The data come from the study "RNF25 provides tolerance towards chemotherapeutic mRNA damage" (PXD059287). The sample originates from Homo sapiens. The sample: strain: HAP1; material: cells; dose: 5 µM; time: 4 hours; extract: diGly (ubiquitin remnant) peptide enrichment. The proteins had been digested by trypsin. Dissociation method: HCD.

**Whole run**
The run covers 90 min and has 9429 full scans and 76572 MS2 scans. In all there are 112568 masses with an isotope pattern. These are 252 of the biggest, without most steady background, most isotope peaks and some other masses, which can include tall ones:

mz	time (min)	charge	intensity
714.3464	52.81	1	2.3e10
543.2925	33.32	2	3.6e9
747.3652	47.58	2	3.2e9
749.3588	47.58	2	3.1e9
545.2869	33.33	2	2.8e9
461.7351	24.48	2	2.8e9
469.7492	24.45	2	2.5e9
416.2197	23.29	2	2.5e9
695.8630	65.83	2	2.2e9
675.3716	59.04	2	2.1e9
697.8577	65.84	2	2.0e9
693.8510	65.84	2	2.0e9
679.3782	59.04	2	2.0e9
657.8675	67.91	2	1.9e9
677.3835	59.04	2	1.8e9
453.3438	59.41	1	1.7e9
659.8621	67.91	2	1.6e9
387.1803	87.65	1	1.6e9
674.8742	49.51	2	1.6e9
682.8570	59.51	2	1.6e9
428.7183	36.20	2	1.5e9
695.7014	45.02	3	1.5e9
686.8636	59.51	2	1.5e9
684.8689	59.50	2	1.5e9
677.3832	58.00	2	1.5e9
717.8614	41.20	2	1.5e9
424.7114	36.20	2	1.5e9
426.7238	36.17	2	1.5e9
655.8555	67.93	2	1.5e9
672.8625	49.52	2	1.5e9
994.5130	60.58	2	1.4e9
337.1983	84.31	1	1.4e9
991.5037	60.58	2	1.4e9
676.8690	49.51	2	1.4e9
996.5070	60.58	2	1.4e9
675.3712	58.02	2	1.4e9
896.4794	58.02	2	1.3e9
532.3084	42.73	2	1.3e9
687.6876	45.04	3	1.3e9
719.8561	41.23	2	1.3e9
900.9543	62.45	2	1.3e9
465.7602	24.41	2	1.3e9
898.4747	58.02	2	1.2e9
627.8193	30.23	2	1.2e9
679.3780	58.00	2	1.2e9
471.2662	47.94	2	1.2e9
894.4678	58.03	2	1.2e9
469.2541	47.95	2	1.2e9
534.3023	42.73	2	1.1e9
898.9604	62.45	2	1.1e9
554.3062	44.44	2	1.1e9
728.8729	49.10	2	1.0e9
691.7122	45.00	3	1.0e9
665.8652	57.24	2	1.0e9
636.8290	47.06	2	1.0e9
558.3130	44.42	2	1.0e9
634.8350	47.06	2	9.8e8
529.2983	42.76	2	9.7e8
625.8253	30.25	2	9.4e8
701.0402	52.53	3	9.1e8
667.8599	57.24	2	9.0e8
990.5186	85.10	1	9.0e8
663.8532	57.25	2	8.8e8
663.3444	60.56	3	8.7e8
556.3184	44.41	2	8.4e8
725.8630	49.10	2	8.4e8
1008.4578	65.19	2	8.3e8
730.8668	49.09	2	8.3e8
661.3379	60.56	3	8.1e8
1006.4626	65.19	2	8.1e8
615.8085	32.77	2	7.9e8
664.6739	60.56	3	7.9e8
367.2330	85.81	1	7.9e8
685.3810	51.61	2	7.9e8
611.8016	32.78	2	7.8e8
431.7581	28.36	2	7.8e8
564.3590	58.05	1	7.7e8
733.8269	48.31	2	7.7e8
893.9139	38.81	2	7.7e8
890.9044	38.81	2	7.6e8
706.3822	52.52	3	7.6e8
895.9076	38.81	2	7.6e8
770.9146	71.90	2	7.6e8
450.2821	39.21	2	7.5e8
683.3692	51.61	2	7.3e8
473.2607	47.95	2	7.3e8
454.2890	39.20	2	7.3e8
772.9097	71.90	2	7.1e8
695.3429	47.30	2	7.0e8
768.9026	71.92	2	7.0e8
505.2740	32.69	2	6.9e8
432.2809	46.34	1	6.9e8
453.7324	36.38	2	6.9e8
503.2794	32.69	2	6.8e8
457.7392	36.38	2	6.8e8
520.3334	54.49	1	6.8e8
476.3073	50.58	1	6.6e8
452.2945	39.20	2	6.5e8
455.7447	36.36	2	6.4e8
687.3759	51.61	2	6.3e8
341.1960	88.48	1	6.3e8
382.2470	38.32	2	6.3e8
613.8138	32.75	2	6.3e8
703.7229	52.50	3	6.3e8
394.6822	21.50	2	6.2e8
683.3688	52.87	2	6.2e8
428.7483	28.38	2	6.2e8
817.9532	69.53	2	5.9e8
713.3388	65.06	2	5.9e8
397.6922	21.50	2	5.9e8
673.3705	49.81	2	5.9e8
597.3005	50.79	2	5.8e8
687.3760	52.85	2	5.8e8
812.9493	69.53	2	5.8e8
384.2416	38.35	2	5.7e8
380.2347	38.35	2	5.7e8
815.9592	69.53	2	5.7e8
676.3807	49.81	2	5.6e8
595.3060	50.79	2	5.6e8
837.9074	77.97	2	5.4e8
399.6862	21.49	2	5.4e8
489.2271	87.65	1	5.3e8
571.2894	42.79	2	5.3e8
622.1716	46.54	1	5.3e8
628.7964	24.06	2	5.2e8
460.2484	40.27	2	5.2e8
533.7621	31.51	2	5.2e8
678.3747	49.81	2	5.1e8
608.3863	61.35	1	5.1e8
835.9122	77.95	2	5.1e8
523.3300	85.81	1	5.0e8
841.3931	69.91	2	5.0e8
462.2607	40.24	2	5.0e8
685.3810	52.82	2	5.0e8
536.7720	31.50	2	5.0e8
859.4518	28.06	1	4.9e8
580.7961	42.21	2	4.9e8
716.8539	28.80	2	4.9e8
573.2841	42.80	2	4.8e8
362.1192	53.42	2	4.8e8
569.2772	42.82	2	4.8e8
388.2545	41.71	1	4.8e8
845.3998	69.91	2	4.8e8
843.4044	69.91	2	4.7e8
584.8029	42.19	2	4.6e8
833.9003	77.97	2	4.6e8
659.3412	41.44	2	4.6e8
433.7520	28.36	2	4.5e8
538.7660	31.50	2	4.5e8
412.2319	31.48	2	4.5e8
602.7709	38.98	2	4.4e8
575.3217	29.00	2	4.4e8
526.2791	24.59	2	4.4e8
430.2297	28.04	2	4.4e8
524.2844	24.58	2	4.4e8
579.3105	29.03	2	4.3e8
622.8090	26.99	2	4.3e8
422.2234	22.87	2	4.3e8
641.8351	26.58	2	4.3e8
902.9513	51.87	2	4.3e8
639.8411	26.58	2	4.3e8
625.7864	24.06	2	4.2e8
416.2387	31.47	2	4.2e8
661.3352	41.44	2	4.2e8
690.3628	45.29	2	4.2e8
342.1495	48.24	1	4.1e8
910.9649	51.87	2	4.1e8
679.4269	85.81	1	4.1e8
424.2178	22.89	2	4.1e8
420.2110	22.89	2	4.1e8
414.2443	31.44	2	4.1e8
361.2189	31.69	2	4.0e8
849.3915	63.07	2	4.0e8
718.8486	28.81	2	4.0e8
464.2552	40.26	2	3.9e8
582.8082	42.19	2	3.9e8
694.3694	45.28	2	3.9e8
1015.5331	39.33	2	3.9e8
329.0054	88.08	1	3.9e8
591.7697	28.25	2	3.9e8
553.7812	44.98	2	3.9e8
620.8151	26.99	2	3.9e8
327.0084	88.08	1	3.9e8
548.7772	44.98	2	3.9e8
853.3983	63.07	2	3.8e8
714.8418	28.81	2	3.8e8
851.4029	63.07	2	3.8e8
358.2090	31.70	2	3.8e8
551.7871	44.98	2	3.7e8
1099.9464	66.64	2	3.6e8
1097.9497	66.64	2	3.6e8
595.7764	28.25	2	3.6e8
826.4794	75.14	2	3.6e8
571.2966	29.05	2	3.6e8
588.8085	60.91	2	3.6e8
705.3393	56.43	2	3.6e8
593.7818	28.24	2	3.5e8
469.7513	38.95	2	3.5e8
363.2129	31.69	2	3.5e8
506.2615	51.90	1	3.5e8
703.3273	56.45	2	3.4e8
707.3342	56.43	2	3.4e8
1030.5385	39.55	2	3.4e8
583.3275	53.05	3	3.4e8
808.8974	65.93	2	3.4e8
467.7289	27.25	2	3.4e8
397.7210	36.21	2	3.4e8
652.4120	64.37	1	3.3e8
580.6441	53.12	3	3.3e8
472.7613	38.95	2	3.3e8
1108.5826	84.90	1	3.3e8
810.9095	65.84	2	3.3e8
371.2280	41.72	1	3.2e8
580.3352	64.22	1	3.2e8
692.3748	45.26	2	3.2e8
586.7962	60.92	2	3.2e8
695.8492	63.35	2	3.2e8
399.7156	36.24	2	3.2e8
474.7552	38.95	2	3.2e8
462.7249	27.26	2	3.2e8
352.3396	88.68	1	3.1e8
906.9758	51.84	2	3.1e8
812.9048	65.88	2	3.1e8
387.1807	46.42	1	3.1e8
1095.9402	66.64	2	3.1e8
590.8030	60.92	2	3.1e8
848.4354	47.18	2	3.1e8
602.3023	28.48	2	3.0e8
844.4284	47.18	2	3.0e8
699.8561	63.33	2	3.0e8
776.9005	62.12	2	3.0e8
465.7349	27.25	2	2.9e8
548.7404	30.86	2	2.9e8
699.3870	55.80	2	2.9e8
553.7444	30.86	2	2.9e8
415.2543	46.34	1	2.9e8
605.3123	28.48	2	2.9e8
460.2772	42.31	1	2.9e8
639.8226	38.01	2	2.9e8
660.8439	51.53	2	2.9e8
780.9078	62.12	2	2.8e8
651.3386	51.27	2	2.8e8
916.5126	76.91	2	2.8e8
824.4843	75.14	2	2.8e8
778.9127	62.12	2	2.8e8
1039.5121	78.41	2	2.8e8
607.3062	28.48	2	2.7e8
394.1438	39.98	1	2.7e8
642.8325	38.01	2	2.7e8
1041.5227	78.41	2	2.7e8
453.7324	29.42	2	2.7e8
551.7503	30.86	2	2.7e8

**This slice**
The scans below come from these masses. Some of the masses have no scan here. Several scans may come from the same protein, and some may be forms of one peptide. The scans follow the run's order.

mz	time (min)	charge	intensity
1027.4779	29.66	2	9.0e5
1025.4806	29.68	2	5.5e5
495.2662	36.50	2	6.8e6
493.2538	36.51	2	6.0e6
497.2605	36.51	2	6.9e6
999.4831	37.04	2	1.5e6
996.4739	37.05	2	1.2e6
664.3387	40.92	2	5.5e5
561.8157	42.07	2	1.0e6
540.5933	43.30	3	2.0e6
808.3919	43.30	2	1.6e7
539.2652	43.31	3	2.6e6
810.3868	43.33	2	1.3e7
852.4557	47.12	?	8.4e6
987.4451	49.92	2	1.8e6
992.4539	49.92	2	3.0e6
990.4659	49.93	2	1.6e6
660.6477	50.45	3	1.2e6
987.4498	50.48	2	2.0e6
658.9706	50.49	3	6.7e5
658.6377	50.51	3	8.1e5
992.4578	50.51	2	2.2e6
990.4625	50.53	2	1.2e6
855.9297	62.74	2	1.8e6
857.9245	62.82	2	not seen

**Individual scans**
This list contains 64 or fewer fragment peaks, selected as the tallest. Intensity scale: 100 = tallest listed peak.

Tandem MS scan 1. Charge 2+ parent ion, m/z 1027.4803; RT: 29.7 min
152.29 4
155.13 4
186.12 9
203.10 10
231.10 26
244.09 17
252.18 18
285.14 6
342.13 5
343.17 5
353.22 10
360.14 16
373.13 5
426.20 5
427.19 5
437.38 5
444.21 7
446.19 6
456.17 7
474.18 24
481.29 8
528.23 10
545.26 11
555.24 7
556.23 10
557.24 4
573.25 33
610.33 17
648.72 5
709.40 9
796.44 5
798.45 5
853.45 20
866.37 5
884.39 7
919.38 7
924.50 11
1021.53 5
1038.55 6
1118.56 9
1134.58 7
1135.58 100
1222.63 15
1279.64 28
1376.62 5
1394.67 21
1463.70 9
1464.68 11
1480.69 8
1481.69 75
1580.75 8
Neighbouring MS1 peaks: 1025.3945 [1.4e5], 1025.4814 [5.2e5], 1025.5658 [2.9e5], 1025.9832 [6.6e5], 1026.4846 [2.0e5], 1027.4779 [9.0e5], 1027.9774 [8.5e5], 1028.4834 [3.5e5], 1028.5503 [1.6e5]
Fragment annotation:
* 155.13 = y1 +K[+8.0142]
* 252.18 = y2 +P
* 353.22 = y3 +T
* 481.29 = y4 +Q
* 610.33 = y5 +E
* 709.40 = y6 +V
* 796.44 = y7 +S
* 853.45 = y8 +G
* 924.50 = y9 +A
* 1038.55 = y10 +N
* 1135.58 = y11 +P
* 1222.63 = y12 +S
* 1279.64 = y13 +G
* 1394.67 = y14 +D
* 1481.69 = y15 +S
* 1580.75 = y16 +V
* 231.10 = b2 +TE
* 360.14 = b3 +E
* 474.18 = b4 +N
* 573.25 = b5 +V
* 919.38 = b9
* 1118.56 = y11-NH3
* 1463.70 = y15-H2O
* 1464.68 = y15-NH3
* 342.13 = b3-H2O
* 456.17 = b4-H2O
* 555.24 = b5-H2O
* 556.23 = b5-NH3
* 203.10 = a2
* 446.19 = a4
* 545.26 = a5
* 244.09 = int. EN
* 427.19 = int. PNAGS
* 444.21 = int. SVEQ
Candidate peptides:
#1 TEENVSDGSPNAGSVEQTPK[+8.0142] (almost certain, 99%)
Protein: Cyclin-dependent kinase inhibitor 1B (CDKN1B, P46527)

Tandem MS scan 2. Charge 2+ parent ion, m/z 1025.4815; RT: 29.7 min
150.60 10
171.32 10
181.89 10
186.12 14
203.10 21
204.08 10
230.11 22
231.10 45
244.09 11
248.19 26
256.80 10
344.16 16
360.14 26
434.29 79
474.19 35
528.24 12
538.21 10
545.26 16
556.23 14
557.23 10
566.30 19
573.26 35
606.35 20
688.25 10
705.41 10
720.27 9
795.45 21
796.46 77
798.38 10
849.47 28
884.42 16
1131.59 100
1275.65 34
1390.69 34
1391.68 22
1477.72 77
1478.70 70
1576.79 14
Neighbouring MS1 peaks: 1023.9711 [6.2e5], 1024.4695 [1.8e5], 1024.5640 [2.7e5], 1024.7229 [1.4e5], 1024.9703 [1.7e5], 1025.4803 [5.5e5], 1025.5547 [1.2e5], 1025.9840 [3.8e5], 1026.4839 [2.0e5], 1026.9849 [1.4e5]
Against scan 1, this peptide measures about 4.00 Da lighter. The peaks in common include that scan's b2, b3, b4 and b5. Moved by the same mass: that scan's y6 to 705.41, y8 to 849.47, y11 to 1131.59, y13 to 1275.65, y14 to 1390.69.
Fragment annotation:
* 248.19 = y2 +PK[+4.0251]
* 606.35 = y5 +EQT
* 705.41 = y6 +V
* 849.47 = y8 +GS
* 1131.59 = y11 +PNA
* 566.30 = y11 2+
* 1275.65 = y13 +GS
* 1390.69 = y14 +D
* 1477.72 = y15 +S
* 1576.79 = y16 +V
* 231.10 = b2 +TE
* 360.14 = b3 +E
* 474.19 = b4 +N
* 573.26 = b5 +V
* 556.23 = b5-NH3
* 203.10 = a2
* 545.26 = a5
* 230.11 = int. QT
* 244.09 = int. EN
Candidate peptides:
#1 TEENVSDGSPNAGSVEQTPK[+4.0251] (almost certain, 99%)
Protein: Cyclin-dependent kinase inhibitor 1B (CDKN1B, P46527)

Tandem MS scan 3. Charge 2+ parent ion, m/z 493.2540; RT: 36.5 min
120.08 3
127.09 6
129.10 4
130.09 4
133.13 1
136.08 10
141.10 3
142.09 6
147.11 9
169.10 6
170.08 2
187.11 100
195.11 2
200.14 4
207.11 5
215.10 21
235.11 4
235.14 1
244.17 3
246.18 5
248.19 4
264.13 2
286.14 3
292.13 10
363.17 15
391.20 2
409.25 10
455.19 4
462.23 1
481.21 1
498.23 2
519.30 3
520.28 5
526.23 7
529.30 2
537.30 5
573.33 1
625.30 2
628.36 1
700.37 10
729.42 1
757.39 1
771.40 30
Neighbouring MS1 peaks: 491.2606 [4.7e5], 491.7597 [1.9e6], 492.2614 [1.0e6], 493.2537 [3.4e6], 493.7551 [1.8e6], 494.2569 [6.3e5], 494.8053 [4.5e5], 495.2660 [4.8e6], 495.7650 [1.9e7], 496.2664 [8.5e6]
Fragment annotation:
* 147.11 = y1 +K
* 246.18 = y2 +V
* 409.25 = y3 +Y
* 537.30 = y4 +Q
* 700.37 = y5 +Y
* 771.40 = y6 +A
* 215.10 = b2 +DV
* 286.14 = b3 +A
* 129.10 = y1-H2O
* 130.09 = y1-NH3
* 519.30 = y4-H2O
* 520.28 = y4-NH3
* 187.11 = a2
* 207.11 = int. AY-CO
* 235.11 = int. AY
* 264.13 = int. YQ-CO
* 292.13 = int. YQ
* 363.17 = int. AYQ
* 391.20 = int. QYV
* 455.19 = int. YQY
* 462.23 = int. VAYQ
* 526.23 = int. AYQY
* 136.08 = Imm-Y
Candidate peptides:
#1 DVAYQYVK (almost certain, 99%)
Protein: Single-stranded DNA-binding protein, mitochondrial (SSBP1, Q04837)

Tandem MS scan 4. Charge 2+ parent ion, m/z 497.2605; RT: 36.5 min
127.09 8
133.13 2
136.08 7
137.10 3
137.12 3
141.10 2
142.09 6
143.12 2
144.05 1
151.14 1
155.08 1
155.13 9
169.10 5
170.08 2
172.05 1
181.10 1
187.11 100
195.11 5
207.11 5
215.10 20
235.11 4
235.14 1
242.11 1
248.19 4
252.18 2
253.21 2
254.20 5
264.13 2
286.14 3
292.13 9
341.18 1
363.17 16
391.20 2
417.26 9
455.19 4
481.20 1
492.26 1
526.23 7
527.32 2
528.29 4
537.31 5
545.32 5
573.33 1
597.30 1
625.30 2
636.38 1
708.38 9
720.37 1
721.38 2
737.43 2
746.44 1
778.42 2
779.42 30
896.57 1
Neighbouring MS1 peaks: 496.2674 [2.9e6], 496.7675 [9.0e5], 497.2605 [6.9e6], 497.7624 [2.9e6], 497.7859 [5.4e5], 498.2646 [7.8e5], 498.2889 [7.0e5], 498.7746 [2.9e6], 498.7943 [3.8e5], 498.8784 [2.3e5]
Against scan 3, this peptide measures about 8.01 Da heavier. Recurring here: scan 3's b2 and b3. Shifted by that mass: that scan's y1 to 155.13, y2 to 254.20, y3 to 417.26, y4 to 545.32, y5 to 708.38.
Fragment annotation:
* 155.13 = y1 +K[+8.0142]
* 254.20 = y2 +V
* 417.26 = y3 +Y
* 545.32 = y4 +Q
* 708.38 = y5 +Y
* 779.42 = y6 +A
* 215.10 = b2 +DV
* 286.14 = b3 +A
* 137.12 = y1-H2O
* 528.29 = y4-NH3
* 187.11 = a2
* 207.11 = int. AY-CO
* 235.11 = int. AY
* 264.13 = int. YQ-CO
* 292.13 = int. YQ
* 363.17 = int. AYQ
* 391.20 = int. QYV
* 455.19 = int. YQY
* 526.23 = int. AYQY
* 136.08 = Imm-Y
Candidate peptides:
#1 DVAYQYVK[+8.0142] (almost certain, 99%)
Protein: Single-stranded DNA-binding protein, mitochondrial (SSBP1, Q04837)

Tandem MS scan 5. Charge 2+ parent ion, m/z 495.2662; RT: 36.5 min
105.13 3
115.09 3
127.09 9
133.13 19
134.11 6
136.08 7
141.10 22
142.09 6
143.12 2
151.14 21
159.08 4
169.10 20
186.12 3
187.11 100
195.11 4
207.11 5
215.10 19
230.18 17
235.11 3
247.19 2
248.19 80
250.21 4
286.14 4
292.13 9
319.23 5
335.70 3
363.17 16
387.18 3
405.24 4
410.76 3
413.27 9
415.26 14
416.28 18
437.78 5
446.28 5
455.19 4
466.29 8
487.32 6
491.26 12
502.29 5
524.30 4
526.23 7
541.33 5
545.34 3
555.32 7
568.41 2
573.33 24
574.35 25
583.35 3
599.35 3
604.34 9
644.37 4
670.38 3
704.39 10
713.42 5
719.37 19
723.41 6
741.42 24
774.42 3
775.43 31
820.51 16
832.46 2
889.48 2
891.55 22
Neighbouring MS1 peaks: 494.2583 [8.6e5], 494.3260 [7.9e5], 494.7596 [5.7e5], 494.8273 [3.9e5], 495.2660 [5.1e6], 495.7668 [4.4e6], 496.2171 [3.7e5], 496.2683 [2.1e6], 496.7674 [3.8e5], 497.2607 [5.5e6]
Relative to scan 3, this peptide measures about 4.02 Da heavier. Recurring here: scan 3's b2 and b3. Moved by the same mass: that scan's y1 to 151.14, y2 to 250.21, y3 to 413.27, y4 to 541.33, y5 to 704.39.
Fragment annotation:
* 151.14 = y1 +K[+4.0251]
* 250.21 = y2 +V
* 413.27 = y3 +Y
* 541.33 = y4 +Q
* 704.39 = y5 +Y
* 775.43 = y6 +A
* 215.10 = b2 +DV
* 286.14 = b3 +A
* 133.13 = y1-H2O
* 134.11 = y1-NH3
* 524.30 = y4-NH3
* 187.11 = a2
* 363.17 = int. AYQ
* 455.19 = int. YQY
* 526.23 = int. AYQY
* 136.08 = Imm-Y
Candidate peptides:
#1 DVAYQYVK[+4.0251] (almost certain, 99%)
Protein: Single-stranded DNA-binding protein, mitochondrial (SSBP1, Q04837)

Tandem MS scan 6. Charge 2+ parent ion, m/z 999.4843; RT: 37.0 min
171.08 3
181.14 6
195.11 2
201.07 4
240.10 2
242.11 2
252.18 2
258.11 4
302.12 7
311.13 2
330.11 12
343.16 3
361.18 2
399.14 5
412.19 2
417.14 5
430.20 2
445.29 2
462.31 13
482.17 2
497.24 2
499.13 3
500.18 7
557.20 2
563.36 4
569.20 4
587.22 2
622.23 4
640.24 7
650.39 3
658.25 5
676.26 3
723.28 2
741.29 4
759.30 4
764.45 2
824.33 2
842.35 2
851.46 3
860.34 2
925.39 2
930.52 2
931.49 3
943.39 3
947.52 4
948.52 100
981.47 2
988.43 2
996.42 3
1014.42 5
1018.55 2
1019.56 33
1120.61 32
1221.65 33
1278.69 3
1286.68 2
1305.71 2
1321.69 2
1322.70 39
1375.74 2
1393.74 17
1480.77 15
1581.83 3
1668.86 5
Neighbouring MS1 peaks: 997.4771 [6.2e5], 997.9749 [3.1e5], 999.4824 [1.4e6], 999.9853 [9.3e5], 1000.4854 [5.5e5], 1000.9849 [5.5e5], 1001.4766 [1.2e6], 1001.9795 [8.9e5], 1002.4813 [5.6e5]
Fragment annotation:
* 181.14 = y1 +R[+6.0201]
* 252.18 = y2 +A
* 462.31 = y4 +PI
* 563.36 = y5 +T
* 650.39 = y6 +S
* 851.46 = y8 +SN
* 948.52 = y9 +P
* 1019.56 = y10 +A
* 1120.61 = y11 +T
* 1221.65 = y12 +T
* 1322.70 = y13 +T
* 1393.74 = y14 +A
* 1480.77 = y15 +S
* 1581.83 = y16 +T
* 1668.86 = y17 +S
* 330.11 = b2 +TC[+125.0477]
* 417.14 = b3 +S
* 676.26 = b6 +TSA
* 445.29 = y4-NH3
* 930.52 = y9-H2O
* 931.49 = y9-NH3
* 1375.74 = y14-H2O
* 399.14 = b3-H2O
* 500.18 = b4-H2O
* 658.25 = b6-H2O
* 759.30 = b7-H2O
* 302.12 = a2
* 361.18 = int. TSAT
Candidate peptides:
#1 TC[+125.0477]STSATTTAPSNSTPIAR[+6.0201] (highly likely, 90%)
Protein: Protein Daple (CCDC88C, Q9P219)

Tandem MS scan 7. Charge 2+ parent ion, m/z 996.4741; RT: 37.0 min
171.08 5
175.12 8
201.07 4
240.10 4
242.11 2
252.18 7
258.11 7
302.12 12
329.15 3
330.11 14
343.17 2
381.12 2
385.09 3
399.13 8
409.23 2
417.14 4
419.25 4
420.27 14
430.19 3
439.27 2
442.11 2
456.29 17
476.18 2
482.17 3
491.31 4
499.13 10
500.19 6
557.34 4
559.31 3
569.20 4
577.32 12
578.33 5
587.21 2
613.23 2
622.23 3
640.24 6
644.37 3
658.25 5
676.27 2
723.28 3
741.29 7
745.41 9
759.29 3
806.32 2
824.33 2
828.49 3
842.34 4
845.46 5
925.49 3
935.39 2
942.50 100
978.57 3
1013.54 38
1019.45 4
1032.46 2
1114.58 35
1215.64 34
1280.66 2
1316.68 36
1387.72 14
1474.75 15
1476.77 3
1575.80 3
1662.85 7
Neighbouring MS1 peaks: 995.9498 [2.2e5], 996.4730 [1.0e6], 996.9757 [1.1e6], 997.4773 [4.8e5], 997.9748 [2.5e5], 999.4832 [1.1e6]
Compared with scan 6, this peptide measures about 6.02 Da lighter. Recurring here: scan 6's b2, b3 and b6. Moved by the same mass: that scan's y1 to 175.12, y4 to 456.29, y5 to 557.34, y6 to 644.37, y8 to 845.46.
Fragment annotation:
* 175.12 = y1 +R
* 456.29 = y4 +PIA
* 557.34 = y5 +T
* 644.37 = y6 +S
* 845.46 = y8 +SN
* 942.50 = y9 +P
* 1013.54 = y10 +A
* 1114.58 = y11 +T
* 1215.64 = y12 +T
* 1316.68 = y13 +T
* 1387.72 = y14 +A
* 1474.75 = y15 +S
* 1575.80 = y16 +T
* 1662.85 = y17 +S
* 330.11 = b2 +TC[+125.0477]
* 417.14 = b3 +S
* 676.27 = b6 +TSA
* 439.27 = y4-NH3
* 925.49 = y9-NH3
* 399.13 = b3-H2O
* 500.19 = b4-H2O
* 587.21 = b5-H2O
* 658.25 = b6-H2O
* 759.29 = b7-H2O
* 302.12 = a2
Candidate peptides:
#1 TC[+125.0477]STSATTTAPSNSTPIAR (highly likely, 90%)
Protein: Protein Daple (CCDC88C, Q9P219)

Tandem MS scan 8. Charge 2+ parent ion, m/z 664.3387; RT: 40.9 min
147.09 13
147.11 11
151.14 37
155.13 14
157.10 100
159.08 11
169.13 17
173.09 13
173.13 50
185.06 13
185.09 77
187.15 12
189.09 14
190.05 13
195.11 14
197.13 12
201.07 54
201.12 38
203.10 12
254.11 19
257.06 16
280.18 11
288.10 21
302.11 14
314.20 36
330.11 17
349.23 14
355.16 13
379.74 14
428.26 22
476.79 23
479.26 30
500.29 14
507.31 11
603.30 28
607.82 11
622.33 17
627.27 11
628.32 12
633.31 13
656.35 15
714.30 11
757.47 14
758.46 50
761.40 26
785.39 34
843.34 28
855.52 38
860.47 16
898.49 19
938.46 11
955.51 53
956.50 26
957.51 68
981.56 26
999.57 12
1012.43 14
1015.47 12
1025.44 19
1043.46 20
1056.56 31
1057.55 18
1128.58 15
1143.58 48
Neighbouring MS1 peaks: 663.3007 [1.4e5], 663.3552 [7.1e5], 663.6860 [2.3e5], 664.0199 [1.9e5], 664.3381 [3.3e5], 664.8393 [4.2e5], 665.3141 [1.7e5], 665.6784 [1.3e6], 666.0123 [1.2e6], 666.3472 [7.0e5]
Fragment annotation:
* 151.14 = y1 +K[+4.0251]
* 280.18 = y2 +E
* 507.31 = y4 +NL
* 622.33 = y5 +D
* 785.39 = y6 +Y
* 898.49 = y7 +L
* 955.51 = y8 +G
* 1056.56 = y9 +T
* 1143.58 = y10 +S
* 185.09 = b2 +SP
* 938.46 = y8-NH3
* 254.11 = b3-H2O
* 355.16 = b4-H2O
* 157.10 = a2
Candidate peptides:
#1 SPSTGLYDNLEK[+4.0251] (almost certain, 99%)
Protein: NAD-dependent protein deacetylase sirtuin-2 (SIRT2, Q8IXJ6)

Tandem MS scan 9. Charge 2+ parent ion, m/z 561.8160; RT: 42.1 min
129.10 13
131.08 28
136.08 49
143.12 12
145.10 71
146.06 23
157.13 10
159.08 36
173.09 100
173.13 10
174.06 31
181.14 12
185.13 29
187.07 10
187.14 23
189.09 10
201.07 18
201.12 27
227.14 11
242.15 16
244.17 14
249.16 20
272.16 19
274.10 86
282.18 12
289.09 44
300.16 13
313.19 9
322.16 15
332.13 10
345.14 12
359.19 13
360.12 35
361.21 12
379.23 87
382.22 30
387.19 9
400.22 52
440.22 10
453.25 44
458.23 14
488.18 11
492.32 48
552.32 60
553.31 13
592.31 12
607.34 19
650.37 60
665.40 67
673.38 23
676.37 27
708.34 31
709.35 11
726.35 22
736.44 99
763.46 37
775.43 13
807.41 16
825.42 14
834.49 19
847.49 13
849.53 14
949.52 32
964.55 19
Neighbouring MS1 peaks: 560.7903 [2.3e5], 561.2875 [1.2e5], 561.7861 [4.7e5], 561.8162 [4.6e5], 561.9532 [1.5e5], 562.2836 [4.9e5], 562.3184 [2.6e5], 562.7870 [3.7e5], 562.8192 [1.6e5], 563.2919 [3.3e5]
Fragment annotation:
* 181.14 = y1 +R[+6.0201]
* 453.25 = y5
* 552.32 = y6 +V
* 665.40 = y7 +L
* 736.44 = y8 +A
* 849.53 = y9 +I
* 964.55 = y10 +D
* 159.08 = b2 +SA
* 274.10 = b3 +D
* 387.19 = b4 +I
* 458.23 = b5 +A
* 440.22 = b5-H2O
* 131.08 = a2
* 359.19 = a4
* 300.16 = int. ADI
Candidate peptides:
#1 SADIALVAGGSR[+6.0201] (almost certain, 99%)
Protein: Large ribosomal subunit protein uL2m (MRPL2, Q5T653)

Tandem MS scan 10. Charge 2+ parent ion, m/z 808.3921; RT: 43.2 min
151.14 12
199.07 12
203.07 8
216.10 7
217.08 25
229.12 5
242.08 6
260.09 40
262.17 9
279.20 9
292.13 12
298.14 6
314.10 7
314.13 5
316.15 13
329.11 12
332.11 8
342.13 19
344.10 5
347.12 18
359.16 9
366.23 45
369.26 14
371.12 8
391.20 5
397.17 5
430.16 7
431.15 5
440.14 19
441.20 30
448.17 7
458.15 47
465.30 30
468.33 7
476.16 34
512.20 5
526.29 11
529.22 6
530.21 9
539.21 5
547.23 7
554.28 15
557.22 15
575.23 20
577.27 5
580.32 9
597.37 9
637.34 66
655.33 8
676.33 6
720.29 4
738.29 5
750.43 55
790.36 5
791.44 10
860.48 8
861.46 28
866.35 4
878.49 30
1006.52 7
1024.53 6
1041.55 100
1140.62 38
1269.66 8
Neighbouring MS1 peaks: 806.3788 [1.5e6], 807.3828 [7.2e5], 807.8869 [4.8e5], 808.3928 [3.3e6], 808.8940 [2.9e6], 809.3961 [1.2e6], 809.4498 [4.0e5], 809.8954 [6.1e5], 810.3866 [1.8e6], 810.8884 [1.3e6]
Fragment annotation:
* 151.14 = y1 +K[+4.0251]
* 279.20 = y2 +Q
* 366.23 = y3 +S
* 465.30 = y4 +V
* 580.32 = y5 +D
* 637.34 = y6 +G
* 750.43 = y7 +L
* 878.49 = y8 +Q
* 1041.55 = y9 +Y
* 1140.62 = y10 +V
* 1269.66 = y11 +E
* 260.09 = b3 +SGD
* 347.12 = b4 +S
* 476.16 = b5 +E
* 575.23 = b6 +V
* 738.29 = b7 +Y
* 866.35 = b8 +Q
* 262.17 = y2-NH3
* 860.48 = y8-H2O
* 861.46 = y8-NH3
* 1024.53 = y9-NH3
* 242.08 = b3-H2O
* 329.11 = b4-H2O
* 458.15 = b5-H2O
* 557.22 = b6-H2O
* 720.29 = b7-H2O
* 448.17 = a5
* 547.23 = a6
* 199.07 = int. SE-H2O
* 203.07 = int. DS
* 216.10 = int. SQ
* 217.08 = int. SE
* 229.12 = int. EV
* 292.13 = int. YQ
* 298.14 = int. SEV-H2O
* 314.10 = int. DSE-H2O
* 316.15 = int. SEV
* 332.11 = int. DSE
* 359.16 = int. GDVS
* 391.20 = int. VYQ
Candidate peptides:
#1 SGDSEVYQLGDVSQK[+4.0251] (almost certain, 99%)
Protein: Single-stranded DNA-binding protein, mitochondrial (SSBP1, Q04837)

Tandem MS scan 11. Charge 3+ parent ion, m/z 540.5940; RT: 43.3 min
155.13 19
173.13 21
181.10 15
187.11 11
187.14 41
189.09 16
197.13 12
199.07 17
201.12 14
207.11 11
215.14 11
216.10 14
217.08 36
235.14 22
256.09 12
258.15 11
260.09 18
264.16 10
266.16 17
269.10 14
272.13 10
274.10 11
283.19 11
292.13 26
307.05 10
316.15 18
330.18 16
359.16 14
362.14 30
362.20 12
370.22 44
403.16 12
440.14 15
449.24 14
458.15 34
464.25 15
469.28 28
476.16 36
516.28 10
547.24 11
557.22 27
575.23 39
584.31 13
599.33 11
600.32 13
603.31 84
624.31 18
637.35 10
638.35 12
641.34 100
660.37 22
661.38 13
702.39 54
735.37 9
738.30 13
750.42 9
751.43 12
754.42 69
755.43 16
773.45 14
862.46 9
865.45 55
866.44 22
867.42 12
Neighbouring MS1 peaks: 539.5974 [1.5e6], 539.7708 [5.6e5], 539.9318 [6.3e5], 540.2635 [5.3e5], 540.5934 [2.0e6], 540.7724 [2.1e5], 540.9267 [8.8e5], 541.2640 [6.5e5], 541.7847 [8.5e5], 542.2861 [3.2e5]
Relative to scan 10, this peptide measures about 3.99 Da heavier. Shared peaks include scan 10's b3, b5, b6 and b7. Shifted by that mass: that scan's y1 to 155.13, y2 to 283.19, y3 to 370.22, y4 to 469.28, y5 to 584.31.
Fragment annotation:
* 155.13 = y1 +K[+8.0142]
* 283.19 = y2 +Q
* 370.22 = y3 +S
* 469.28 = y4 +V
* 235.14 = y4 2+
* 584.31 = y5 +D
* 641.34 = y6 +G
* 754.42 = y7 +L
* 260.09 = b3 +SGD
* 476.16 = b5 +SE
* 575.23 = b6 +V
* 738.30 = b7 +Y
* 266.16 = y2-NH3
* 624.31 = y6-NH3
* 865.45 = y8-NH3
* 458.15 = b5-H2O
* 557.22 = b6-H2O
* 547.24 = a6
* 187.11 = int. VS
* 189.09 = int. SE-CO
* 199.07 = int. SE-H2O
* 216.10 = int. SQ
* 217.08 = int. SE
* 272.13 = int. GDV
* 292.13 = int. YQ
* 316.15 = int. SEV
* 359.16 = int. GDVS
Candidate peptides:
#1 SGDSEVYQLGDVSQK[+8.0142] (almost certain, 99%)
Protein: Single-stranded DNA-binding protein, mitochondrial (SSBP1, Q04837)

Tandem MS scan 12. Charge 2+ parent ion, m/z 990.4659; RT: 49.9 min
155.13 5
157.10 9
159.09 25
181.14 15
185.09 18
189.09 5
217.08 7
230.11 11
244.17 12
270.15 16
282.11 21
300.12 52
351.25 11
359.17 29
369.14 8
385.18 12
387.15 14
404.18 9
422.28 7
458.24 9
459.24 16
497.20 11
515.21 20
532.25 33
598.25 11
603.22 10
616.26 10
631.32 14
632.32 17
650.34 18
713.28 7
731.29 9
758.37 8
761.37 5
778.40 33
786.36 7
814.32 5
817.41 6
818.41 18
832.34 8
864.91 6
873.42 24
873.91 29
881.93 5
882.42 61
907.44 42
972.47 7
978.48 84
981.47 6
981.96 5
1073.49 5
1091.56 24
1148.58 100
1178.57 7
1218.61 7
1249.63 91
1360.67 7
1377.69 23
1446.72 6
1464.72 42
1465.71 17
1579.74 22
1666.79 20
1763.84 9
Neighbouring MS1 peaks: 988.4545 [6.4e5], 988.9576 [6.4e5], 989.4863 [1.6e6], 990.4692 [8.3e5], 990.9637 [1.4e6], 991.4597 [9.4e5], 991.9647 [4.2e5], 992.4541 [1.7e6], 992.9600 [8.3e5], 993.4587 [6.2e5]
Fragment annotation:
* 181.14 = y1 +R[+6.0201]
* 351.25 = y3 +GI
* 422.28 = y4 +A
* 650.34 = y5 +C[+125.0477]
* 778.40 = y6 +Q
* 907.44 = y7 +E
* 978.48 = y8 +A
* 1091.56 = y9 +L
* 1148.58 = y10 +G
* 1249.63 = y11 +T
* 1377.69 = y12 +Q
* 1464.72 = y13 +S
* 1579.74 = y14 +D
* 1666.79 = y15 +S
* 1763.84 = y16 +P
* 882.42 = y16 2+
* 217.08 = b2 +TD
* 603.22 = b6
* 731.29 = b7 +Q
* 832.34 = b8 +T
* 1073.49 = b11 +GLA
* 761.37 = y6-NH3
* 1360.67 = y12-NH3
* 1446.72 = y13-H2O
* 873.42 = y16-H2O 2+
* 873.91 = y16-NH3 2+
* 713.28 = b7-H2O
* 814.32 = b8-H2O
* 189.09 = a2
* 157.10 = int. PS-CO
* 185.09 = int. PS
* 230.11 = int. QT
* 282.11 = int. DPS-H2O
* 300.12 = int. DPS
* 387.15 = int. PSDS
* 515.21 = int. PSDSQ
* 616.26 = int. PSDSQT
Candidate peptides:
#1 TDPSDSQTGLAEQC[+125.0477]AGIR[+6.0201] (highly likely, 90%)
Protein: Cyclin-dependent kinase inhibitor 1B (CDKN1B, P46527)

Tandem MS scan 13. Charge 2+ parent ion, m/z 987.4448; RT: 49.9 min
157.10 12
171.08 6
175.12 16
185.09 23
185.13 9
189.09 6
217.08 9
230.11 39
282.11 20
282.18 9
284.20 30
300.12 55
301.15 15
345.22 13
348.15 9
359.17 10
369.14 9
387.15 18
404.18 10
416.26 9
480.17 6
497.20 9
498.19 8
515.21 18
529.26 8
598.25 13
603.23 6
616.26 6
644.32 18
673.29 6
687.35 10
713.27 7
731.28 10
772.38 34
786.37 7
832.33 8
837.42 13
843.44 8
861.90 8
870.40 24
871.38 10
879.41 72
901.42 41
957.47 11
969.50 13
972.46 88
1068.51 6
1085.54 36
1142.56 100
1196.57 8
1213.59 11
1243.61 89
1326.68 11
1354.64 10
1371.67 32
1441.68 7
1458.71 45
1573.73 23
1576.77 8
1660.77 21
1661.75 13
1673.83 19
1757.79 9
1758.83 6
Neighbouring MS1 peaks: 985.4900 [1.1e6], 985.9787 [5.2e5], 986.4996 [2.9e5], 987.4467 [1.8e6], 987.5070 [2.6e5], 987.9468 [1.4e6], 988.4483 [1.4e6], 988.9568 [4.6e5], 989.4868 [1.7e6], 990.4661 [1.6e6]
Compared with scan 12, this peptide measures about 6.04 Da lighter. The peaks in common include that scan's b2, b6, b7 and b8. Shifted by that mass: that scan's y7 to 901.42, y8 to 972.46, y10 to 1142.56, y11 to 1243.61, y12 to 1371.67.
Fragment annotation:
* 175.12 = y1 +R
* 345.22 = y3 +GI
* 416.26 = y4 +A
* 644.32 = y5 +C[+125.0477]
* 772.38 = y6 +Q
* 901.42 = y7 +E
* 972.46 = y8 +A
* 1085.54 = y9 +L
* 1142.56 = y10 +G
* 1243.61 = y11 +T
* 1371.67 = y12 +Q
* 1458.71 = y13 +S
* 1573.73 = y14 +D
* 1660.77 = y15 +S
* 879.41 = y16 2+ +P
* 217.08 = b2 +TD
* 603.23 = b6
* 731.28 = b7 +Q
* 832.33 = b8 +T
* 1068.51 = y9-NH3
* 1354.64 = y12-NH3
* 1441.68 = y13-NH3
* 870.40 = y16-H2O 2+
* 498.19 = b5-H2O
* 713.27 = b7-H2O
* 189.09 = a2
* 157.10 = int. PS-CO
* 185.09 = int. PS
* 185.13 = int. LA
* 230.11 = int. QT
* 282.11 = int. DPS-H2O
* 300.12 = int. DPS
* 387.15 = int. PSDS
* 515.21 = int. PSDSQ
* 616.26 = int. PSDSQT
Candidate peptides:
#1 TDPSDSQTGLAEQC[+125.0477]AGIR (highly likely, 90%)
Protein: Cyclin-dependent kinase inhibitor 1B (CDKN1B, P46527)

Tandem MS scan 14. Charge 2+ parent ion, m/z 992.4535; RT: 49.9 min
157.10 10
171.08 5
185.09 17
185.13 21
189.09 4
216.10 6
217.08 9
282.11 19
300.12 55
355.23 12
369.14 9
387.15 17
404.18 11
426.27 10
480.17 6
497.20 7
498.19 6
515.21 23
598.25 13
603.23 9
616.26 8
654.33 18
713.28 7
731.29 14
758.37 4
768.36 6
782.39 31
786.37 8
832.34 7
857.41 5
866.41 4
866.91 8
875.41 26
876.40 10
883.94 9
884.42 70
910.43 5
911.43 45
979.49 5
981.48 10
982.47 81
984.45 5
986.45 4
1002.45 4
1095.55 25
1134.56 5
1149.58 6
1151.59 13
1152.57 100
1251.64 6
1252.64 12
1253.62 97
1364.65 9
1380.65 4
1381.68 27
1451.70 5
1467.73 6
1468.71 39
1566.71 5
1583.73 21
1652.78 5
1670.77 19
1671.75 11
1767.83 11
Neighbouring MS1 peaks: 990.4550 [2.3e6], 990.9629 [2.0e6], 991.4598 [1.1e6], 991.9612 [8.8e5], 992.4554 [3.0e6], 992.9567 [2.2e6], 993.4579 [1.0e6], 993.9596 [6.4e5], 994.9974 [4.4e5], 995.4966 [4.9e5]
Relative to scan 13, this peptide measures about 10.02 Da heavier. The peaks in common include that scan's b2, b6, b7 and b8. Shifted by that mass: that scan's y3 to 355.23, y5 to 654.33, y6 to 782.39, y7 to 911.43, y8 to 982.47.
Fragment annotation:
* 185.13 = y1 +R[+10.0083]
* 355.23 = y3 +GI
* 426.27 = y4 +A
* 654.33 = y5 +C[+125.0477]
* 782.39 = y6 +Q
* 911.43 = y7 +E
* 982.47 = y8 +A
* 1095.55 = y9 +L
* 1152.57 = y10 +G
* 1253.62 = y11 +T
* 1381.68 = y12 +Q
* 1468.71 = y13 +S
* 1583.73 = y14 +D
* 1670.77 = y15 +S
* 1767.83 = y16 +P
* 884.42 = y16 2+
* 217.08 = b2 +TD
* 603.23 = b6
* 731.29 = b7 +Q
* 832.34 = b8 +T
* 1002.45 = b10 +GL
* 1134.56 = y10-H2O
* 1364.65 = y12-NH3
* 1451.70 = y13-NH3
* 1566.71 = y14-NH3
* 1652.78 = y15-H2O
* 875.41 = y16-H2O 2+
* 498.19 = b5-H2O
* 713.28 = b7-H2O
* 189.09 = a2
* 157.10 = int. PS-CO
* 185.09 = int. PS
* 216.10 = int. SQ
* 282.11 = int. DPS-H2O
* 300.12 = int. DPS
* 387.15 = int. PSDS
* 515.21 = int. PSDSQ
* 616.26 = int. PSDSQT
Candidate peptides:
#1 TDPSDSQTGLAEQC[+125.0477]AGIR[+10.0083] (highly likely, 90%)
Protein: Cyclin-dependent kinase inhibitor 1B (CDKN1B, P46527)

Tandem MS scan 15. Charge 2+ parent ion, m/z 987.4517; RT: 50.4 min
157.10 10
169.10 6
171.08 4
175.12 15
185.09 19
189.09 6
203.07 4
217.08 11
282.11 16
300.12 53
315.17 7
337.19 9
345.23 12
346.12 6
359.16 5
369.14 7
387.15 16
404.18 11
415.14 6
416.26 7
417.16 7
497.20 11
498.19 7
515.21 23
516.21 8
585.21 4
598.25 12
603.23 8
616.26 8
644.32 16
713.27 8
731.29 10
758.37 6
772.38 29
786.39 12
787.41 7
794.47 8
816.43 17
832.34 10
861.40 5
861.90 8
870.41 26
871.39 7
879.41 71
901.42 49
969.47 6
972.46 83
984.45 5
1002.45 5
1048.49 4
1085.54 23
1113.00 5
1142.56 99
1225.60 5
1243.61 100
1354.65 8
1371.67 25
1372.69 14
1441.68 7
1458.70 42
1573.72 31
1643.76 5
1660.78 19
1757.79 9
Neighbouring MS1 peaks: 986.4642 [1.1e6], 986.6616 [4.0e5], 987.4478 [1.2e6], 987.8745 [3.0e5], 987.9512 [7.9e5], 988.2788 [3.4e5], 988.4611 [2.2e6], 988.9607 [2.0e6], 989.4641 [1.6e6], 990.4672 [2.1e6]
Same precursor as scan 13. Recurring here: that scan's y9, y10, y11, y12, y13, y14, y15 and y16 2+.
Fragment annotation:
* 175.12 = y1 +R
* 345.23 = y3 +GI
* 416.26 = y4 +A
* 644.32 = y5 +C[+125.0477]
* 772.38 = y6 +Q
* 901.42 = y7 +E
* 972.46 = y8 +A
* 1085.54 = y9 +L
* 1142.56 = y10 +G
* 1243.61 = y11 +T
* 1371.67 = y12 +Q
* 1458.70 = y13 +S
* 1573.72 = y14 +D
* 1660.78 = y15 +S
* 879.41 = y16 2+ +P
* 217.08 = b2 +TD
* 603.23 = b6
* 731.29 = b7 +Q
* 832.34 = b8 +T
* 1002.45 = b10 +GL
* 1225.60 = y11-H2O
* 1354.65 = y12-NH3
* 1441.68 = y13-NH3
* 1643.76 = y15-NH3
* 870.41 = y16-H2O 2+
* 498.19 = b5-H2O
* 585.21 = b6-H2O
* 713.27 = b7-H2O
* 189.09 = a2
* 157.10 = int. PS-CO
* 185.09 = int. PS
* 203.07 = int. SD
* 282.11 = int. DPS-H2O
* 300.12 = int. DPS
* 387.15 = int. PSDS
* 515.21 = int. PSDSQ
* 616.26 = int. PSDSQT
Candidate peptides:
#1 TDPSDSQTGLAEQC[+125.0477]AGIR (highly likely, 90%)
Protein: Cyclin-dependent kinase inhibitor 1B (CDKN1B, P46527)

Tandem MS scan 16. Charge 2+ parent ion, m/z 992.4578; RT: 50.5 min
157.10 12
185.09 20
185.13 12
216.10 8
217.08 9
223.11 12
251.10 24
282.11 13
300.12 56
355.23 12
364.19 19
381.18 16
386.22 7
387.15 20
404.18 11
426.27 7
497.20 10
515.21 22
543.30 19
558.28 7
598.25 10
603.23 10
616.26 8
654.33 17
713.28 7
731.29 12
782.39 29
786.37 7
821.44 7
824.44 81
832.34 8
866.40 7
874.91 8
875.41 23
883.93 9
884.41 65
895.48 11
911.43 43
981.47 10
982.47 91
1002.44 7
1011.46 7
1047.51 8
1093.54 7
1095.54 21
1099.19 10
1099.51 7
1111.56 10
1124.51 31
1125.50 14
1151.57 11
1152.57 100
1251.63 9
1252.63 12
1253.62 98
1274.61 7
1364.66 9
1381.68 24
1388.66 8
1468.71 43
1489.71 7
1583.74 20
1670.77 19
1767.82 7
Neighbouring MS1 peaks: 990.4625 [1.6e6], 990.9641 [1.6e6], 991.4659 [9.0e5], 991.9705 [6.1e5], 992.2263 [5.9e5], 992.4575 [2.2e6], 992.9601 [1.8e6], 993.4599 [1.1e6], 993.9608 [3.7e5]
The same precursor as scan 14. Recurring here: scan 14's y10, y11, y12, y13, y14, y15, y16 and y16 2+.
Fragment annotation:
* 185.13 = y1 +R[+10.0083]
* 355.23 = y3 +GI
* 426.27 = y4 +A
* 654.33 = y5 +C[+125.0477]
* 782.39 = y6 +Q
* 911.43 = y7 +E
* 982.47 = y8 +A
* 1095.54 = y9 +L
* 1152.57 = y10 +G
* 1253.62 = y11 +T
* 1381.68 = y12 +Q
* 1468.71 = y13 +S
* 1583.74 = y14 +D
* 1670.77 = y15 +S
* 1767.82 = y16 +P
* 884.41 = y16 2+
* 217.08 = b2 +TD
* 603.23 = b6
* 731.29 = b7 +Q
* 832.34 = b8 +T
* 1002.44 = b10 +GL
* 1364.66 = y12-NH3
* 875.41 = y16-H2O 2+
* 713.28 = b7-H2O
* 157.10 = int. PS-CO
* 185.09 = int. PS
* 216.10 = int. SQ
* 282.11 = int. DPS-H2O
* 300.12 = int. DPS
* 387.15 = int. PSDS
* 515.21 = int. PSDSQ
* 616.26 = int. PSDSQT
Candidate peptides:
#1 TDPSDSQTGLAEQC[+125.0477]AGIR[+10.0083] (highly likely, 90%)
Protein: Cyclin-dependent kinase inhibitor 1B (CDKN1B, P46527)

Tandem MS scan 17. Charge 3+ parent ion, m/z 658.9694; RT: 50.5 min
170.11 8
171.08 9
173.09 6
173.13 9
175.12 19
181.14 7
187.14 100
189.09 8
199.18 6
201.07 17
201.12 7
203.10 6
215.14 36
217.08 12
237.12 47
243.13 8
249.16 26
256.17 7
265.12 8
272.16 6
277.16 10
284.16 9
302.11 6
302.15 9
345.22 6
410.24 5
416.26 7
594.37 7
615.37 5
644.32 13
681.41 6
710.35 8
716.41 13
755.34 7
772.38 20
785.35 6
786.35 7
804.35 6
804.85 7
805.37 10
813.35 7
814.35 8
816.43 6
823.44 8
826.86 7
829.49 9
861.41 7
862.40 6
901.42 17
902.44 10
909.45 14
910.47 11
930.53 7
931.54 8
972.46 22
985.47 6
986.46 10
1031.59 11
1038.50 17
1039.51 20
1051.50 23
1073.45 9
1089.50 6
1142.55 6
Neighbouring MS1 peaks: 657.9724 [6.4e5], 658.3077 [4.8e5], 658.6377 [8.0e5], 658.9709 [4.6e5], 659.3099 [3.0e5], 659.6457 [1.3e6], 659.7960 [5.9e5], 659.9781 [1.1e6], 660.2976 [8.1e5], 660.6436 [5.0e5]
Fragment annotation:
* 175.12 = y1 +R
* 345.22 = y3 +GI
* 416.26 = y4 +A
* 644.32 = y5 +C[+125.0477]
* 772.38 = y6 +Q
* 901.42 = y7 +E
* 972.46 = y8 +A
* 1142.55 = y10 +GL
* 217.08 = b2 +TD
* 189.09 = a2
Candidate peptides:
#1 TDPSDSQTGLAEQC[+125.0477]AGIR as its M+1 isotope (highly likely, 90%)
Protein: Cyclin-dependent kinase inhibitor 1B (CDKN1B, P46527)

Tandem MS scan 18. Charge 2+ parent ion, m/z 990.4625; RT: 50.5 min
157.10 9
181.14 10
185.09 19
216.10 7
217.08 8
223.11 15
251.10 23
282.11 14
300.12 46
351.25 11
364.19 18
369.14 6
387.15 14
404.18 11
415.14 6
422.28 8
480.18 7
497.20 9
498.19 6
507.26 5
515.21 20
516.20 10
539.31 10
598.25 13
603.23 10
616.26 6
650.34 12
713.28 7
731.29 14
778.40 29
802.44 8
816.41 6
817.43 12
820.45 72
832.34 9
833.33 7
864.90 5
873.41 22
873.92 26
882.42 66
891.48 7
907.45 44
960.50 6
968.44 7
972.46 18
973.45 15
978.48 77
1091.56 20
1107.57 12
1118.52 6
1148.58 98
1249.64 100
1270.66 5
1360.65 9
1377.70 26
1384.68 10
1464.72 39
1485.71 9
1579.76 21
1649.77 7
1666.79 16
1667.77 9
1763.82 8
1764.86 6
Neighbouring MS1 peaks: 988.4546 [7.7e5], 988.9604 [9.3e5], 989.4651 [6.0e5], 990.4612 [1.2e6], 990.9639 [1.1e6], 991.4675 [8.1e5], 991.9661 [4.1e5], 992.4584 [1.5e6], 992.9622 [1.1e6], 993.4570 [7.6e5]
The same precursor as scan 12. Recurring here: scan 12's y9, y10, y11, y12, y13, y14, y15 and y16 2+.
Fragment annotation:
* 181.14 = y1 +R[+6.0201]
* 351.25 = y3 +GI
* 422.28 = y4 +A
* 650.34 = y5 +C[+125.0477]
* 778.40 = y6 +Q
* 907.45 = y7 +E
* 978.48 = y8 +A
* 1091.56 = y9 +L
* 1148.58 = y10 +G
* 1249.64 = y11 +T
* 1377.70 = y12 +Q
* 1464.72 = y13 +S
* 1579.76 = y14 +D
* 1666.79 = y15 +S
* 882.42 = y16 2+ +P
* 217.08 = b2 +TD
* 516.20 = b5 +PSD
* 603.23 = b6 +S
* 731.29 = b7 +Q
* 832.34 = b8 +T
* 1360.65 = y12-NH3
* 1649.77 = y15-NH3
* 873.41 = y16-H2O 2+
* 873.92 = y16-NH3 2+
* 498.19 = b5-H2O
* 713.28 = b7-H2O
* 157.10 = int. PS-CO
* 185.09 = int. PS
* 216.10 = int. SQ
* 282.11 = int. DPS-H2O
* 300.12 = int. DPS
* 387.15 = int. PSDS
* 515.21 = int. PSDSQ
* 616.26 = int. PSDSQT
Candidate peptides:
#1 TDPSDSQTGLAEQC[+125.0477]AGIR[+6.0201] (highly likely, 90%)
Protein: Cyclin-dependent kinase inhibitor 1B (CDKN1B, P46527)

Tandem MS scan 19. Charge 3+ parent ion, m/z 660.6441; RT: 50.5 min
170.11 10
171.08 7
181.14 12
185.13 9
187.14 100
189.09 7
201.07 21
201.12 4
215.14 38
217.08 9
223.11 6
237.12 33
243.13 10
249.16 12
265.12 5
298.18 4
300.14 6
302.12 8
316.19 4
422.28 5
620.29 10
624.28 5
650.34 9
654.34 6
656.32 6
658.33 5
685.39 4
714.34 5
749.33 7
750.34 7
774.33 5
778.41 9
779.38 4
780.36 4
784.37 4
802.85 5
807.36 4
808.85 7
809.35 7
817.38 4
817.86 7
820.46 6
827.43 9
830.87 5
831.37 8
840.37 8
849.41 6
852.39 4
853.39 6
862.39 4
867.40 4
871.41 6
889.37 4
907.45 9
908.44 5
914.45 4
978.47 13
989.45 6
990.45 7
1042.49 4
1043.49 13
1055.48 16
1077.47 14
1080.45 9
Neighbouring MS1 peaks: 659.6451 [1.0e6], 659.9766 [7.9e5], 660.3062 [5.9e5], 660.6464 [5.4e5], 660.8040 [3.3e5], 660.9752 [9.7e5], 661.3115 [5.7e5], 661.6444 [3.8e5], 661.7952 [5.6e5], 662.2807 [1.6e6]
Same neutral mass as scan 18, in a different charge state and at about the same time. Shared peaks include scan 18's b2, y1, y4, y5, y6, y7 and y8.
Fragment annotation:
* 181.14 = y1 +R[+6.0201]
* 422.28 = y4 +AGI
* 650.34 = y5 +C[+125.0477]
* 778.41 = y6 +Q
* 907.45 = y7 +E
* 978.47 = y8 +A
* 217.08 = b2 +TD
* 889.37 = b9
* 1055.48 = b11-H2O
* 189.09 = a2
* 990.45 = p 2+
Candidate peptides:
#1 TDPSDSQTGLAEQC[+125.0477]AGIR[+6.0201] (highly likely, 90%)
Protein: Cyclin-dependent kinase inhibitor 1B (CDKN1B, P46527)

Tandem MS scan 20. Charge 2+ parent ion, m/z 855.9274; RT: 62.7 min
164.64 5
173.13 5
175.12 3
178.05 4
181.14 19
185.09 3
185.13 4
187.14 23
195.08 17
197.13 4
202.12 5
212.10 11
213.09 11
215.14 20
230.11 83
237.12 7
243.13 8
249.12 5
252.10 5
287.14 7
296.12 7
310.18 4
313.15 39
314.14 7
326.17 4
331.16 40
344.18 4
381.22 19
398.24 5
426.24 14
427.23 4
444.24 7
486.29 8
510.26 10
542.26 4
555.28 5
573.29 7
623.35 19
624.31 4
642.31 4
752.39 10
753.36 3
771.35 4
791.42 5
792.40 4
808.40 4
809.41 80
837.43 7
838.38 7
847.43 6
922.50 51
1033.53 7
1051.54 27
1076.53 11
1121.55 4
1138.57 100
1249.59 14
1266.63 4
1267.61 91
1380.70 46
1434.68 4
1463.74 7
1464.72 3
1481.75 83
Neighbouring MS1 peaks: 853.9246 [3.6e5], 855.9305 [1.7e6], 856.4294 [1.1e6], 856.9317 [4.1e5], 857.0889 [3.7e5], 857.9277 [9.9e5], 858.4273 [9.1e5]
Fragment annotation:
* 181.14 = y1 +R[+6.0201]
* 310.18 = y2 +E
* 381.22 = y3 +A
* 510.26 = y4 +E
* 623.35 = y5 +L
* 752.39 = y6 +E
* 809.41 = y7 +G
* 922.50 = y8 +L
* 1051.54 = y9 +E
* 1138.57 = y10 +S
* 1267.61 = y11 +E
* 1380.70 = y12 +L
* 1481.75 = y13 +T
* 230.11 = b2 +TQ
* 331.16 = b3 +T
* 444.24 = b4 +L
* 573.29 = b5 +E
* 1033.53 = y9-H2O
* 1121.55 = y10-NH3
* 1249.59 = y11-H2O
* 1463.74 = y13-H2O
* 1464.72 = y13-NH3
* 212.10 = b2-H2O
* 213.09 = b2-NH3
* 313.15 = b3-H2O
* 426.24 = b4-H2O
* 555.28 = b5-H2O
* 642.31 = b6-H2O
* 771.35 = b7-H2O
* 202.12 = a2
* 187.14 = int. TL-CO
* 197.13 = int. TL-H2O
* 215.14 = int. TL
* 243.13 = int. LE
* 326.17 = int. TLE-H2O
* 344.18 = int. TLE
Candidate peptides:
#1 TQTLESELGELEAER[+6.0201] (almost certain, 99%)
Protein: Protein Daple (CCDC88C, Q9P219)

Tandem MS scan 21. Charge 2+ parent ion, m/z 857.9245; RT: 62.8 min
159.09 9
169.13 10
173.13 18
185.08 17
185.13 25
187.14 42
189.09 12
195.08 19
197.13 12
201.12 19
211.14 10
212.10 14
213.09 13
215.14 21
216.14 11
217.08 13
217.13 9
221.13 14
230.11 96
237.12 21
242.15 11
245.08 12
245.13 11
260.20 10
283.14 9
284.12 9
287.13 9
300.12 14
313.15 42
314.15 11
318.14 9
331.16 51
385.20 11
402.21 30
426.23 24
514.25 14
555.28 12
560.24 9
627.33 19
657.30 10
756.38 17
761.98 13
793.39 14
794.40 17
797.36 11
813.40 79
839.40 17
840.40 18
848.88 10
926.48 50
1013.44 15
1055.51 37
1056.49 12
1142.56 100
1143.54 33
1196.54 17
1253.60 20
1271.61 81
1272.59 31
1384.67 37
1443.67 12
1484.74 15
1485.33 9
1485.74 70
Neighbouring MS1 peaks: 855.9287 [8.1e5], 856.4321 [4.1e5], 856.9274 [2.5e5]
Relative to scan 20, this peptide measures about 3.99 Da heavier. The peaks in common include scan 20's b2 and b3. Shifted by that mass: that scan's y3 to 385.20, y4 to 514.25, y5 to 627.33, y6 to 756.38, y7 to 813.40.
Fragment annotation:
* 185.13 = y1 +R[+10.0083]
* 385.20 = y3 +AE
* 514.25 = y4 +E
* 627.33 = y5 +L
* 756.38 = y6 +E
* 813.40 = y7 +G
* 926.48 = y8 +L
* 1055.51 = y9 +E
* 1142.56 = y10 +S
* 1271.61 = y11 +E
* 1384.67 = y12 +L
* 1485.74 = y13 +T
* 230.11 = b2 +TQ
* 331.16 = b3 +T
* 1253.60 = y11-H2O
* 212.10 = b2-H2O
* 213.09 = b2-NH3
* 313.15 = b3-H2O
* 426.23 = b4-H2O
* 555.28 = b5-H2O
* 187.14 = int. TL-CO
* 197.13 = int. TL-H2O
* 215.14 = int. TL
Candidate peptides:
#1 TQTLESELGELEAER[+10.0083] (almost certain, 99%)
Protein: Protein Daple (CCDC88C, Q9P219)

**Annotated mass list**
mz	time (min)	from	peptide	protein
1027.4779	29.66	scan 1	TEENVSDGSPNAGSVEQTPK[+8.0142]	CDKN1B
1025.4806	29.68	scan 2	TEENVSDGSPNAGSVEQTPK[+4.0251]	CDKN1B
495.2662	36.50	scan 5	DVAYQYVK[+4.0251]	SSBP1
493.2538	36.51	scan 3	DVAYQYVK	SSBP1
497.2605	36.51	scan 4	DVAYQYVK[+8.0142]	SSBP1
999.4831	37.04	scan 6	TC[+125.0477]STSATTTAPSNSTPIAR[+6.0201]	CCDC88C
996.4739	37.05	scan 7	TC[+125.0477]STSATTTAPSNSTPIAR	CCDC88C
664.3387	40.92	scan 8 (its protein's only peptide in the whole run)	SPSTGLYDNLEK[+4.0251]	SIRT2 (rests on one peptide)
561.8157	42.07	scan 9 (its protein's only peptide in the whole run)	SADIALVAGGSR[+6.0201]	MRPL2 (rests on one peptide)
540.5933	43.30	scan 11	SGDSEVYQLGDVSQK[+8.0142]	SSBP1
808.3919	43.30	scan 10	SGDSEVYQLGDVSQK[+4.0251]	SSBP1
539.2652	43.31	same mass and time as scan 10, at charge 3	SGDSEVYQLGDVSQK[+4.0251]	SSBP1
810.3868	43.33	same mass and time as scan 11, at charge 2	SGDSEVYQLGDVSQK[+8.0142]	SSBP1
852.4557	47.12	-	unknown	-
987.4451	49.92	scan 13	TDPSDSQTGLAEQC[+125.0477]AGIR	CDKN1B
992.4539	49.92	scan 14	TDPSDSQTGLAEQC[+125.0477]AGIR[+10.0083]	CDKN1B
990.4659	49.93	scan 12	TDPSDSQTGLAEQC[+125.0477]AGIR[+6.0201]	CDKN1B
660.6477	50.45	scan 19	TDPSDSQTGLAEQC[+125.0477]AGIR[+6.0201]	CDKN1B
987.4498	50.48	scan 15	TDPSDSQTGLAEQC[+125.0477]AGIR	CDKN1B
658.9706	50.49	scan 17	TDPSDSQTGLAEQC[+125.0477]AGIR as its M+1 isotope	CDKN1B
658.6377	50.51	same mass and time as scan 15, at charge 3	TDPSDSQTGLAEQC[+125.0477]AGIR	CDKN1B
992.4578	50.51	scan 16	TDPSDSQTGLAEQC[+125.0477]AGIR[+10.0083]	CDKN1B
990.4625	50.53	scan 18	TDPSDSQTGLAEQC[+125.0477]AGIR[+6.0201]	CDKN1B
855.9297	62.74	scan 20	TQTLESELGELEAER[+6.0201]	CCDC88C
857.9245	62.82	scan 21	TQTLESELGELEAER[+10.0083]	CCDC88C

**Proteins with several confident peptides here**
- Scans 1, 2, 12, 13, 14, 15, 16, 17, 18 and 19: 2 peptides of Cyclin-dependent kinase inhibitor 1B (CDKN1B, P46527). These scans cover residues 135-152 and 170-189 of its 198 residues.
- Scans 3, 4, 5, 10 and 11: 2 peptides of Single-stranded DNA-binding protein, mitochondrial (SSBP1, Q04837). These scans cover residues 67-81 and 96-103 of its 148 residues.
- Scans 6, 7, 20 and 21: 2 peptides of Protein Daple (CCDC88C, Q9P219). These scans cover residues 782-796 and 1519-1537 of its 2028 residues.